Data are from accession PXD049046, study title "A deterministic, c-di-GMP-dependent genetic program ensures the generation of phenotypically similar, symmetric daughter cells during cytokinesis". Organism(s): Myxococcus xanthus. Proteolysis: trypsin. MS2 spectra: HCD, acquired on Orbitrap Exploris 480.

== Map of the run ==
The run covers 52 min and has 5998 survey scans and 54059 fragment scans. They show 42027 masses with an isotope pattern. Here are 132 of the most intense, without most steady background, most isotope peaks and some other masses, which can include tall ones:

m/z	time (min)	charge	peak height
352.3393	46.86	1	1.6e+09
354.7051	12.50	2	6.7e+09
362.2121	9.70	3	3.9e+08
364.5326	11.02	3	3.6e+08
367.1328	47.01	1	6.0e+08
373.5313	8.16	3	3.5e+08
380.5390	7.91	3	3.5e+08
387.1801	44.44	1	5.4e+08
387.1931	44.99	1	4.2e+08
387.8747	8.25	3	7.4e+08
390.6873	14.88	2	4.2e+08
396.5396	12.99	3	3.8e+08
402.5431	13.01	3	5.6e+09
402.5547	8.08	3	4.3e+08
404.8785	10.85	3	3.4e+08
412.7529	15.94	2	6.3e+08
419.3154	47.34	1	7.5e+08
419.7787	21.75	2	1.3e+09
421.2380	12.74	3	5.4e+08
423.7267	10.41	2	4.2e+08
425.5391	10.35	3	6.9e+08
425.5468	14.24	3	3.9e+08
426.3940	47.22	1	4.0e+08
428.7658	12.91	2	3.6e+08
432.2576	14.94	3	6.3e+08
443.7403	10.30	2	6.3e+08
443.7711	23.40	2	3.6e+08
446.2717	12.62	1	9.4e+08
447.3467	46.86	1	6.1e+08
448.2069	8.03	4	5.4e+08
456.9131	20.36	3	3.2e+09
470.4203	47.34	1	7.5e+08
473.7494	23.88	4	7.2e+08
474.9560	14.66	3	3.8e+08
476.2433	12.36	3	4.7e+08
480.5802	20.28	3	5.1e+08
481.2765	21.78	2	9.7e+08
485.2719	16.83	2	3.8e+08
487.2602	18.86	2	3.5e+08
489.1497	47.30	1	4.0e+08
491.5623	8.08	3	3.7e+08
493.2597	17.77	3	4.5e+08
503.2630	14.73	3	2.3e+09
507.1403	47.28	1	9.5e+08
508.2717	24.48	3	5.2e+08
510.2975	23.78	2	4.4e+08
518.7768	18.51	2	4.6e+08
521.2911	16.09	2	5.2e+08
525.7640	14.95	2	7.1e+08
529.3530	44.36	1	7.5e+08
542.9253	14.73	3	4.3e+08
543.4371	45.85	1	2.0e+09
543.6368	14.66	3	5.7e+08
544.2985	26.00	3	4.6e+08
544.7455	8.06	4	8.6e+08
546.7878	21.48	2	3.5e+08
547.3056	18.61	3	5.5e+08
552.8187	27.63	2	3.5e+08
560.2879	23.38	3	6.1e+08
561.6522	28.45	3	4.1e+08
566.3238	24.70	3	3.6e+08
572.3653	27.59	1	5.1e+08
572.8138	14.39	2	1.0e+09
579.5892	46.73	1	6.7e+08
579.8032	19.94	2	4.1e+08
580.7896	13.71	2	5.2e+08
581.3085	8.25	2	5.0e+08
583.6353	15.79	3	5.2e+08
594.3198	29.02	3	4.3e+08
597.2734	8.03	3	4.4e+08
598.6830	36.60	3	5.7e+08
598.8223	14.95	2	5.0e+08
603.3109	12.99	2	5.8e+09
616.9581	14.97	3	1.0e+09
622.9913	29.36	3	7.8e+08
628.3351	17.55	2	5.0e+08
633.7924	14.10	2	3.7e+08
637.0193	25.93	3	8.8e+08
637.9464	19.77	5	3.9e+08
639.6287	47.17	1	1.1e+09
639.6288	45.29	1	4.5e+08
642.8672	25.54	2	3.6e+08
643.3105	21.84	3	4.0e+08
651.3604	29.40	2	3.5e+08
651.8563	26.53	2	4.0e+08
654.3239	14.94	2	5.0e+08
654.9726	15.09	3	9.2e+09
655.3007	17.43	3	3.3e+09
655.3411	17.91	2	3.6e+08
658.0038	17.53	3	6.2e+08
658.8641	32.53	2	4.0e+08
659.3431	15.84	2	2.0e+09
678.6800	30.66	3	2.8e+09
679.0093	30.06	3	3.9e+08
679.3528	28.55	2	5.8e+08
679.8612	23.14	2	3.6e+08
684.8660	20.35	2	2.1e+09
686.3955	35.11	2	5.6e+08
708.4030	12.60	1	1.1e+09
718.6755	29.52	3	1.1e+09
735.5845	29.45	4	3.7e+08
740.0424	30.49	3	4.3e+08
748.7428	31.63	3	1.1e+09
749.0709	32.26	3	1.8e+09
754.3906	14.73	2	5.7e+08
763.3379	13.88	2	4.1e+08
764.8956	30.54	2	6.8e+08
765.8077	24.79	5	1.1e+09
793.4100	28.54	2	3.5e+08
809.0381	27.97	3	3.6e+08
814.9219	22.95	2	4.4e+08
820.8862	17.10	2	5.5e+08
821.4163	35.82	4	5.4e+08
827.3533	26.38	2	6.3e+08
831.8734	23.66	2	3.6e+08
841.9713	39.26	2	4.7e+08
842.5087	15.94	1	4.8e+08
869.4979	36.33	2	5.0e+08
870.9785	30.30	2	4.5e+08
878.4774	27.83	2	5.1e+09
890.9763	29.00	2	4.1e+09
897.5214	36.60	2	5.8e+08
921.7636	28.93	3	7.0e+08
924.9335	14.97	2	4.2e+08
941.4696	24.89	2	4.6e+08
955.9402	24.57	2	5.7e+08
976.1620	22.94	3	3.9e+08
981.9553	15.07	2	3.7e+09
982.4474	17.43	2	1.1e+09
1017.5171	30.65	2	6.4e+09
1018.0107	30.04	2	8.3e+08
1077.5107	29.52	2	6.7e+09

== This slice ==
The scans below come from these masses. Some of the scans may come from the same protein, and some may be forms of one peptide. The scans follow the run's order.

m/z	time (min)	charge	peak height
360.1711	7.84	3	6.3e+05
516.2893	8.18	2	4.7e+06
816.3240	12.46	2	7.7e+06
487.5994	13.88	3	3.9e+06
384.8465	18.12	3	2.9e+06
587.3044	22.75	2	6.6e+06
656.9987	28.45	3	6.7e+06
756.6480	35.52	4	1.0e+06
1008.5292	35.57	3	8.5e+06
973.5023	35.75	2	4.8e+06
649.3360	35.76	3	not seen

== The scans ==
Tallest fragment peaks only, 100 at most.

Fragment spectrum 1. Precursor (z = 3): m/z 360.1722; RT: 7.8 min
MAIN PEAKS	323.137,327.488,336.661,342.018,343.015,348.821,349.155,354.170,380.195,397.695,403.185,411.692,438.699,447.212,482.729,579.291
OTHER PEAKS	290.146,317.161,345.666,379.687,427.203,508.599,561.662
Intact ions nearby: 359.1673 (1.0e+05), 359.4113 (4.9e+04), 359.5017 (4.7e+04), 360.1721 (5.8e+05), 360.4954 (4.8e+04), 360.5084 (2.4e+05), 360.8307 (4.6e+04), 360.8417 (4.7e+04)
Fragment matches:
- 579.291: y(4)
- 290.146: y(4)++
- 411.692: y(6)++
- 447.212: y(7)++
- 482.729: y(8)++
- 345.666: y(5)-H2O++
- 438.699: y(7)-NH3++
- 354.170: p-H2O+++
What it could be:
* NAANEEM[Oxidation]KR, 0.40
* another sequence or form, 0.60
Protein: Serine--tRNA ligase (serS, Q1DAZ4), if the peptide is right

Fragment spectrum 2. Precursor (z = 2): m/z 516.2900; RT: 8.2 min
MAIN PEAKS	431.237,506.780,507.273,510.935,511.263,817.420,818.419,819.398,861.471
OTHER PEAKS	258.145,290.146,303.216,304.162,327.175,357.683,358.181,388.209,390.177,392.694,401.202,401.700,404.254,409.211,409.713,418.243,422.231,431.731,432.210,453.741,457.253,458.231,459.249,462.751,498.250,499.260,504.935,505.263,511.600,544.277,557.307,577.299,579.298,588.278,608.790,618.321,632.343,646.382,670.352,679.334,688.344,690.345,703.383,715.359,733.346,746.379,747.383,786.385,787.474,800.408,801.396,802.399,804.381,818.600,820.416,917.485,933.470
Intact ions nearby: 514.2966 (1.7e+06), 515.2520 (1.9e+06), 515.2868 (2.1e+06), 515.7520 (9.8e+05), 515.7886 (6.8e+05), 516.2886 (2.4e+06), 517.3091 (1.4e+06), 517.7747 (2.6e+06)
Fragment matches:
- 404.254: y(3)
- 646.382: y(5)
- 861.471: y(7)
- 431.237: y(7)++
- 258.145: b(3)
- 422.231: y(7)-H2O++
What it could be:
* AVSQEIKEK, 0.30
* another sequence or form, 0.70
Protein: Serine--tRNA ligase (serS, Q1DAZ4), if the peptide is right

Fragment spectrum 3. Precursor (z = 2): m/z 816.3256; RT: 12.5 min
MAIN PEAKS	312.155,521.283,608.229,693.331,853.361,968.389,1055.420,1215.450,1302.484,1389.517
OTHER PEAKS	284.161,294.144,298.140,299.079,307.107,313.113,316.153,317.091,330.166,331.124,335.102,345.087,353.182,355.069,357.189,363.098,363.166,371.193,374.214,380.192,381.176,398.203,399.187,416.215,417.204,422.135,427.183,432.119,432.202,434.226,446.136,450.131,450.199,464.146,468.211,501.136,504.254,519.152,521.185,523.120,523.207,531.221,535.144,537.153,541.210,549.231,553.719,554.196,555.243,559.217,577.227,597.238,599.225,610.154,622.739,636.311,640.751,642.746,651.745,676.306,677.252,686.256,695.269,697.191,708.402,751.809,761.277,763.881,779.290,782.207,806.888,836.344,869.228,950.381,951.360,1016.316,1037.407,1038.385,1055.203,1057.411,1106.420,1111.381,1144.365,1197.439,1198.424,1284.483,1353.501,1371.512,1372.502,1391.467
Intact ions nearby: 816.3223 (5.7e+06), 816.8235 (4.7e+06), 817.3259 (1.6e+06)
Fragment matches:
- 374.214: y(3)
- 521.283: y(4)
- 636.311: y(5)
- 693.331: y(6)
- 853.361: y(7)
- 427.183: y(7)++
- 968.389: y(8)
- 1055.420: y(9)
- 1215.450: y(10)
- 608.229: y(10)++
- 1302.484: y(11)
- 651.745: y(11)++
- 1389.517: y(12)
- 751.809: y(13)++
- 330.166: b(3)
- 577.227: b(5)
- 779.290: b(7)
- 357.189: y(3)-NH3
- 504.254: y(4)-NH3
- 676.306: y(6)-NH3
- 950.381: y(8)-H2O
- 951.360: y(8)-NH3
- 1037.407: y(9)-H2O
- 1038.385: y(9)-NH3
- 1197.439: y(10)-H2O
- 1198.424: y(10)-NH3
- 599.225: y(10)-H2O++
- 1284.483: y(11)-H2O
- 642.746: y(11)-H2O++
- 1371.512: y(12)-H2O
- 686.256: y(12)-H2O++
- 312.155: b(3)-H2O
- 399.187: b(4)-H2O
- 559.217: b(5)-H2O
- 761.277: b(7)-H2O
- 549.231: a(5)
- 317.091: int. SSC[Carbamidomethyl]-H2O
- 335.102: int. SSC[Carbamidomethyl]
- 345.087: int. C[Carbamidomethyl]SD-H2O
- 363.098: int. C[Carbamidomethyl]SD
- 422.135: int. SSC[Carbamidomethyl]S
- 450.131: int. SC[Carbamidomethyl]SD
What it could be:
* EISSC[Carbamidomethyl]SDC[Carbamidomethyl]GDFQAR, 0.99
Protein: Serine--tRNA ligase (serS, Q1DAZ4)

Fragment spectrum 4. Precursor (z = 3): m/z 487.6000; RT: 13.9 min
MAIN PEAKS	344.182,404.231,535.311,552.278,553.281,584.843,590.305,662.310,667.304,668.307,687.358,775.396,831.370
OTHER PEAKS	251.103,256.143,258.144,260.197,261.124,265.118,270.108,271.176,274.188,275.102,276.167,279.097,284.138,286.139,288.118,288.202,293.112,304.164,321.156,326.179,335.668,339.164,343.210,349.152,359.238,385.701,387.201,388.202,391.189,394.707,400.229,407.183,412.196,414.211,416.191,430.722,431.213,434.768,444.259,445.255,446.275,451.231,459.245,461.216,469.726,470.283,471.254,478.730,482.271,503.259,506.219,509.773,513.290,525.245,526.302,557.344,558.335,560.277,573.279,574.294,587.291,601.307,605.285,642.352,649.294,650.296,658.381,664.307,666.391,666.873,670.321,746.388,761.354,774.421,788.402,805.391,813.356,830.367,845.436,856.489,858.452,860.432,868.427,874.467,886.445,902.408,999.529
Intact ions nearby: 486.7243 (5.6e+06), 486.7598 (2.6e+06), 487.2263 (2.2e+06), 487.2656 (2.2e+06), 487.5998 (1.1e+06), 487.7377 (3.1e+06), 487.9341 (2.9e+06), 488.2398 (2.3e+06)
Fragment matches:
- 343.210: y(3)
- 444.259: y(4)
- 557.344: y(5)
- 658.381: y(6)
- 856.489: y(8)
- 535.311: y(10)++
- 584.843: y(11)++
- 293.112: b(2)
- 326.179: y(3)-NH3
- 526.302: y(10)-H2O++
- 275.102: b(2)-H2O
- 587.291: b(5)-H2O
- 886.445: b(8)-H2O
- 999.529: b(9)-H2O
- 265.118: a(2)
What it could be:
* EYVGRPTTLTPAR, 0.99
Protein: Tryptophan synthase beta chain (trpB, A0AAE6G5H1)
Looks chimeric with: AAYDTFER [z=2] - y(2) 304.164, y(3) 451.231, y(4) 552.278, y(5) 667.304, y(6) 830.367

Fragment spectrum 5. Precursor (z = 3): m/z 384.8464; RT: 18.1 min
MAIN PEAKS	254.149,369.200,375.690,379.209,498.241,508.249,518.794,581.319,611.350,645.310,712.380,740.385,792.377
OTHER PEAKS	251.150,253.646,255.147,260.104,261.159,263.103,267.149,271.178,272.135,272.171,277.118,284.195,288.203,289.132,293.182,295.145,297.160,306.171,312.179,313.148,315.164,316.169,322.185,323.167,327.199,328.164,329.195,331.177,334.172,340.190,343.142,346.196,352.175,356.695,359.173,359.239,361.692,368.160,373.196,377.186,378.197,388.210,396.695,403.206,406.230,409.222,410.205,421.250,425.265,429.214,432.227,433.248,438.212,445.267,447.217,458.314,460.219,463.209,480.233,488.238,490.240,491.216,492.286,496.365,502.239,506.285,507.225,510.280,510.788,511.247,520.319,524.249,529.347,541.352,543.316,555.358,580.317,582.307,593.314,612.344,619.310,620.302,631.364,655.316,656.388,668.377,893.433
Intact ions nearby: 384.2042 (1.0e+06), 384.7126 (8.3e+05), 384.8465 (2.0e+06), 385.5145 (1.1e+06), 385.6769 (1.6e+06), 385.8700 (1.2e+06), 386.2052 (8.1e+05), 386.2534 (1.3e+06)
Fragment matches:
- 312.179: y(2)
- 369.200: y(3)
- 498.241: y(4)
- 645.310: y(5)
- 792.377: y(6)
- 396.695: y(6)++
- 893.433: y(7)
- 447.217: y(7)++
- 511.247: y(9)++
- 260.104: b(3)
- 352.175: y(3)-NH3
- 480.233: y(4)-H2O
- 438.212: y(7)-H2O++
- 502.239: y(9)-H2O++
- 343.142: b(4)-H2O
What it could be:
* MGATFFEGHR, 0.99
Protein: UDP-N-acetylmuramate--L-alanine ligase (murC, Q1D0T1)

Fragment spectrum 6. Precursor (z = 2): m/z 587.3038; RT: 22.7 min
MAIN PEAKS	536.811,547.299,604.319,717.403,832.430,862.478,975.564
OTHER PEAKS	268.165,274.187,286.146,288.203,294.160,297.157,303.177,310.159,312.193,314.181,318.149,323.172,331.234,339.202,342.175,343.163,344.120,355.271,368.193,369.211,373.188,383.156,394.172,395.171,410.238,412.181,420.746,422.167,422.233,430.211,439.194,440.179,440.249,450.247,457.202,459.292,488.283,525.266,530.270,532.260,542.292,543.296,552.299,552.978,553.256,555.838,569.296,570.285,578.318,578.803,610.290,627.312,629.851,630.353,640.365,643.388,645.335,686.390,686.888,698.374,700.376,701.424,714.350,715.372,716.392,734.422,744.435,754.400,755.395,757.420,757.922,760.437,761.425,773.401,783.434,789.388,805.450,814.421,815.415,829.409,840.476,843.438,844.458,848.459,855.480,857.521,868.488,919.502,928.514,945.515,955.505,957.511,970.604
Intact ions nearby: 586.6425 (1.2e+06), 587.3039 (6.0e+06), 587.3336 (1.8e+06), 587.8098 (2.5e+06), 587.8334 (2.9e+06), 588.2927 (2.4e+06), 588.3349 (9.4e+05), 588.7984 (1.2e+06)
Fragment matches:
- 303.177: y(2)
- 450.247: y(3)
- 547.299: y(4)
- 604.319: y(5)
- 717.403: y(6)
- 832.430: y(7)
- 945.515: y(8)
- 342.175: b(4)
- 457.202: b(5)
- 570.285: b(6)
- 627.312: b(7)
- 286.146: y(2)-NH3
- 530.270: y(4)-NH3
- 700.376: y(6)-NH3
- 814.421: y(7)-H2O
- 439.194: b(5)-H2O
- 440.179: b(5)-NH3
- 553.256: b(6)-NH3
- 610.290: b(7)-NH3
- 314.181: a(4)
- 542.292: a(6)
- 268.165: int. LGP
- 343.163: int. NLD
- 373.188: int. PFQ
- 430.211: int. GPFQ
What it could be:
* GGNLDLGPFQR, 0.99
Protein: Serine--tRNA ligase (serS, Q1DAZ4)
Looks chimeric with: TPIGAFQGALAK [z=2] - b(3) 312.193, y(3) 331.234, b(4) 369.211, b(5) 440.249, y(5) 459.292, b(7) 715.372, y(7) 734.422, y(8) 805.450, b(9) 843.438, y(9) 862.478, y(10) 975.564

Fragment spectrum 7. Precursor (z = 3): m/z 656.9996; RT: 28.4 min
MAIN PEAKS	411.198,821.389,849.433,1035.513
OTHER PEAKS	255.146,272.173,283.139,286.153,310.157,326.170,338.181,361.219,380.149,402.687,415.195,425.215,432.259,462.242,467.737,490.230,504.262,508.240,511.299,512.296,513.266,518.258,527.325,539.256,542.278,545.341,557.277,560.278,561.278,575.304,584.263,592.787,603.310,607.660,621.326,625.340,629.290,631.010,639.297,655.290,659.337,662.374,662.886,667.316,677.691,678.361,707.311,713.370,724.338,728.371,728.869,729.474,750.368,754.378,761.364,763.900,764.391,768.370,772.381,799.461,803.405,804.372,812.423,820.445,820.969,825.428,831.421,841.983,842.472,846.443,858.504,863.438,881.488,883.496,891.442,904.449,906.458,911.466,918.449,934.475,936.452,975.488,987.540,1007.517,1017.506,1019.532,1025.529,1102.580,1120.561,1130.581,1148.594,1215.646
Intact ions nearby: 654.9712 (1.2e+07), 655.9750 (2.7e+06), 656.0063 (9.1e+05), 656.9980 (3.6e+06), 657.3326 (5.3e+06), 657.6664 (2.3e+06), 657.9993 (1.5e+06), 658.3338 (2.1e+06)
Fragment matches:
- 338.181: y(2)
- 425.215: y(3)
- 539.256: y(4)
- 667.316: y(5)
- 724.338: y(6)
- 821.389: y(7)
- 411.198: y(7)++
- 934.475: y(8)
- 467.737: y(8)++
- 1120.561: y(9)
- 508.240: b(4)
- 621.326: b(5)
- 750.368: b(6)
- 849.433: b(7)
- 1035.513: b(8)
- 518.258: b(8)++
- 1148.594: b(9)
- 707.311: y(6)-NH3
- 804.372: y(7)-NH3
- 402.687: y(7)-NH3++
- 490.230: b(4)-H2O
- 603.310: b(5)-H2O
- 831.421: b(7)-H2O
- 1017.506: b(8)-H2O
- 1130.581: b(9)-H2O
- 1007.517: a(8)
- 283.139: int. PGQ
- 286.153: int. VW
- 415.195: int. EVW
What it could be:
* KTYDIEVWLPGQNSYR, 0.99
Protein: Serine--tRNA ligase (serS, Q1DAZ4)

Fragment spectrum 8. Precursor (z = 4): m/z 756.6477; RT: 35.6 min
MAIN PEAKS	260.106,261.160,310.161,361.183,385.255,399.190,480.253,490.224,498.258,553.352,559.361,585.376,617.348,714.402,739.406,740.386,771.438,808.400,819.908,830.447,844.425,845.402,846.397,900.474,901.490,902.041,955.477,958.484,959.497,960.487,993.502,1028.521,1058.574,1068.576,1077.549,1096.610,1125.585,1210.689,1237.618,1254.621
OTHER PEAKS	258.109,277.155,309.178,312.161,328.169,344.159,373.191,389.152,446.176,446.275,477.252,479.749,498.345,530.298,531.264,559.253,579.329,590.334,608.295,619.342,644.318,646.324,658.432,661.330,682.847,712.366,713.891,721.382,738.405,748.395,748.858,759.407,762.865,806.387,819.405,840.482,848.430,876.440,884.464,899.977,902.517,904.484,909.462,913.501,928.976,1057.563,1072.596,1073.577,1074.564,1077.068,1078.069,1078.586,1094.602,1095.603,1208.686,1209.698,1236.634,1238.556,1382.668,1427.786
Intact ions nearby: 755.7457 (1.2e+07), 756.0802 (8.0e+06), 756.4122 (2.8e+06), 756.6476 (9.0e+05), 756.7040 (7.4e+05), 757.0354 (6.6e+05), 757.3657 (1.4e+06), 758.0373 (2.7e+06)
Fragment matches:
- 385.255: y(3)
- 498.345: y(4)
- 585.376: y(5)
- 714.402: y(6)
- 771.438: y(7)
- 900.474: y(8)
- 721.382: y(13)++
- 1028.521: y(18)++
- 1077.068: y(19)++
- 959.497: y(26)+++
- 261.160: b(2)
- 619.342: y(11)-H2O++
- 712.366: y(13)-H2O++
- 876.440: b(16)-NH3++
- 1254.621: b(23)-H2O++
- 399.190: int. PTAE
- 498.258: int. PTAEV
What it could be:
* FLIPTAEVPVTNYHADEILEGESLPIR, 0.90
Protein: Serine--tRNA ligase (serS, Q1DAZ4)
Looks chimeric with: MQEGIFSLMQMAK [z=2] - b(2) 260.106, b(3) 389.152, y(4) 477.252, b(5) 559.253, y(5) 608.295, y(8) 955.477, y(10) 1125.585

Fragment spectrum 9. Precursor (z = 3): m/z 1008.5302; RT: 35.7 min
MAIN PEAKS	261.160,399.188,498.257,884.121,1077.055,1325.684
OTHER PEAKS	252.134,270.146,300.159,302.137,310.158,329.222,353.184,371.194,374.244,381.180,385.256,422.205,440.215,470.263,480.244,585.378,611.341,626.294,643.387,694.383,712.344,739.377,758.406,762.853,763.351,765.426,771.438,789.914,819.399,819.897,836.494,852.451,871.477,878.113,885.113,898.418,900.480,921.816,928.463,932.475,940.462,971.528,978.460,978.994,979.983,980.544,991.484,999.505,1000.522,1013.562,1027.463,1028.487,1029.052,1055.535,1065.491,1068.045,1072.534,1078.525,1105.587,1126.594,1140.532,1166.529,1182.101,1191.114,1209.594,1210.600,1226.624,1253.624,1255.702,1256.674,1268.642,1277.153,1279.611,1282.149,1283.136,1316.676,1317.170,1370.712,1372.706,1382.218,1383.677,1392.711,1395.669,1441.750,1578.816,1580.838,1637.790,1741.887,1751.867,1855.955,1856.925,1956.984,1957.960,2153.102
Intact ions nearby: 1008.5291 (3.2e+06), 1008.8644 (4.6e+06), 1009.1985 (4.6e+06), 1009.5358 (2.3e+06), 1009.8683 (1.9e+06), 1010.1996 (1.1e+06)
The same neutral mass as scan 8, at another charge and at about the same time. Recurring here: that scan's b(2), y(3), y(5), y(7), y(8) and y(19)++.
Fragment matches:
- 385.256: y(3)
- 585.378: y(5)
- 771.438: y(7)
- 900.480: y(8)
- 1013.562: y(9)
- 1255.702: y(11)
- 1370.712: y(12)
- 1441.750: y(13)
- 1578.816: y(14)
- 789.914: y(14)++
- 1741.887: y(15)
- 1855.955: y(16)
- 928.463: y(16)++
- 1956.984: y(17)
- 978.994: y(17)++
- 2153.102: y(19)
- 1077.055: y(19)++
- 1126.594: y(20)++
- 1191.114: y(21)++
- 1226.624: y(22)++
- 1277.153: y(23)++
- 1325.684: y(24)++
- 884.121: y(24)+++
- 1382.218: y(25)++
- 921.816: y(25)+++
- 261.160: b(2)
- 374.244: b(3)
- 643.387: b(6)
- 871.477: b(8)
- 1068.045: y(19)-H2O++
- 1182.101: y(21)-H2O++
- 1268.642: y(23)-NH3++
- 1316.676: y(24)-H2O++
- 1317.170: y(24)-NH3++
- 1751.867: b(16)-NH3
- 940.462: b(17)-H2O++
- 252.134: int. PTA-H2O
- 270.146: int. PTA
- 300.159: int. AEV
- 302.137: int. TAE
- 399.188: int. PTAE
- 498.257: int. PTAEV
- 712.344: int. PVTNYH
What it could be:
* FLIPTAEVPVTNYHADEILEGESLPIR, 0.99
Protein: Serine--tRNA ligase (serS, Q1DAZ4)

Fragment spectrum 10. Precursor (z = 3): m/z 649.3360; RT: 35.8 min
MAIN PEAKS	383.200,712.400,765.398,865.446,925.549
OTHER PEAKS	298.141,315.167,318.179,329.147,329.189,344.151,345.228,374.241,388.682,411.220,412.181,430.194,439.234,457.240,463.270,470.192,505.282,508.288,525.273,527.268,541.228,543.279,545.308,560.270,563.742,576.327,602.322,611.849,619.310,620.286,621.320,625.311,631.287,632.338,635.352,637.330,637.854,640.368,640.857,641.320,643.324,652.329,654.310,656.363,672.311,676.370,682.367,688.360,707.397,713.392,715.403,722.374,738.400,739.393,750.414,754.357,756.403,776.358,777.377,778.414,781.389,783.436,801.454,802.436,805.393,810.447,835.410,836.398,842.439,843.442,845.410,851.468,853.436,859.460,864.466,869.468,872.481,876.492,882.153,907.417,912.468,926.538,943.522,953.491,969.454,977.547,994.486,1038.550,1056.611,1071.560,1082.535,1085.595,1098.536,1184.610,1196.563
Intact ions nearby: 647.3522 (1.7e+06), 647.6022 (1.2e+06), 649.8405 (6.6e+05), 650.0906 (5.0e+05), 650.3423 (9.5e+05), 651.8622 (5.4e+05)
Fragment matches:
- 374.241: y(4)
- 505.282: y(5)
- 765.398: y(7)
- 383.200: y(7)++
- 864.466: y(8)
- 977.547: y(9)
- 851.468: y(17)++
- 969.454: b(10)
- 1082.535: b(11)
- 470.192: b(5)-H2O
- 541.228: b(6)-H2O
- 654.310: b(7)-H2O
- 298.141: int. PEA
- 315.167: int. GSVA
What it could be:
* EDGSVAIPEALVPYMGGLK, 0.90
Protein: Serine--tRNA ligase (serS, Q1DAZ4)

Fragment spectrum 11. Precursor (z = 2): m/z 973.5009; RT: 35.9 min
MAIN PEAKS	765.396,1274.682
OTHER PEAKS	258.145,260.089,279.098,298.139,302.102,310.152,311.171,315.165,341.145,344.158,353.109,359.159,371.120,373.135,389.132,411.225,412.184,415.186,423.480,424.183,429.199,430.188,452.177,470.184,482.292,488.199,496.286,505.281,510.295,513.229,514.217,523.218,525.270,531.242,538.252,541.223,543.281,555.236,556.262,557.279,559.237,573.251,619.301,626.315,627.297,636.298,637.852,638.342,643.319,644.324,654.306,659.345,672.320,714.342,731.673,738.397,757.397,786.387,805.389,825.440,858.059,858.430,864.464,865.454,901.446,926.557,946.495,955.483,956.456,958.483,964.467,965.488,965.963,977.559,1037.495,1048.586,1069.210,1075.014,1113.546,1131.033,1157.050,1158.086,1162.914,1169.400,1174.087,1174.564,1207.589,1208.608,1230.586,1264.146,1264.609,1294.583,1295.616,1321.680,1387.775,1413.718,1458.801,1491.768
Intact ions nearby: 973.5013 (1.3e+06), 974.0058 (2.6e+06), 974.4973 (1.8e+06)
Same neutral mass as scan 10, at another charge and at about the same time. Recurring here: that scan's y(5), y(7), y(8) and y(9).
Fragment matches:
- 505.281: y(5)
- 765.396: y(7)
- 864.464: y(8)
- 977.559: y(9)
- 1048.586: y(10)
- 1274.682: y(12)
- 637.852: y(12)++
- 1387.775: y(13)
- 1458.801: y(14)
- 302.102: b(3)
- 389.132: b(4)
- 488.199: b(5)
- 559.237: b(6)
- 672.320: b(7)
- 371.120: b(4)-H2O
- 470.184: b(5)-H2O
- 541.223: b(6)-H2O
- 654.306: b(7)-H2O
- 531.242: a(6)
- 644.324: a(7)
- 258.145: int. SVA
- 260.089: int. DGS
- 298.139: int. PEA
- 315.165: int. GSVA
- 359.159: int. DGSV
- 411.225: int. AIPE
- 510.295: int. PEALV
What it could be:
* EDGSVAIPEALVPYMGGLK, 0.99
Protein: Serine--tRNA ligase (serS, Q1DAZ4)

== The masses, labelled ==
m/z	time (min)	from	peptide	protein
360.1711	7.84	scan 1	NAANEEM[Oxidation]KR (only a guess)	serS, if the peptide is right
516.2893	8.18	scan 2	AVSQEIKEK (only a guess)	serS, if the peptide is right
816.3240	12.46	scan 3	EISSC[Carbamidomethyl]SDC[Carbamidomethyl]GDFQAR	serS
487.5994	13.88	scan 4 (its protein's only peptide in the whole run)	EYVGRPTTLTPAR	trpB (rests on one peptide)
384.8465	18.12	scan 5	MGATFFEGHR	murC
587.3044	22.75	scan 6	GGNLDLGPFQR	serS
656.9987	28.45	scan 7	KTYDIEVWLPGQNSYR	serS
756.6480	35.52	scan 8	FLIPTAEVPVTNYHADEILEGESLPIR	serS
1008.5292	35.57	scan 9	FLIPTAEVPVTNYHADEILEGESLPIR	serS
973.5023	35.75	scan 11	EDGSVAIPEALVPYMGGLK	serS
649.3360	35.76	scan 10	EDGSVAIPEALVPYMGGLK	serS

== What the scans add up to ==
- Scans 3, 6, 7, 8, 9, 10 and 11: 5 peptides of Serine--tRNA ligase (serS, Q1DAZ4). These scans cover residues 22-32, 227-253, 333-362 and 403-421 of its 426 residues. Scans 1 and 2 may belong here too.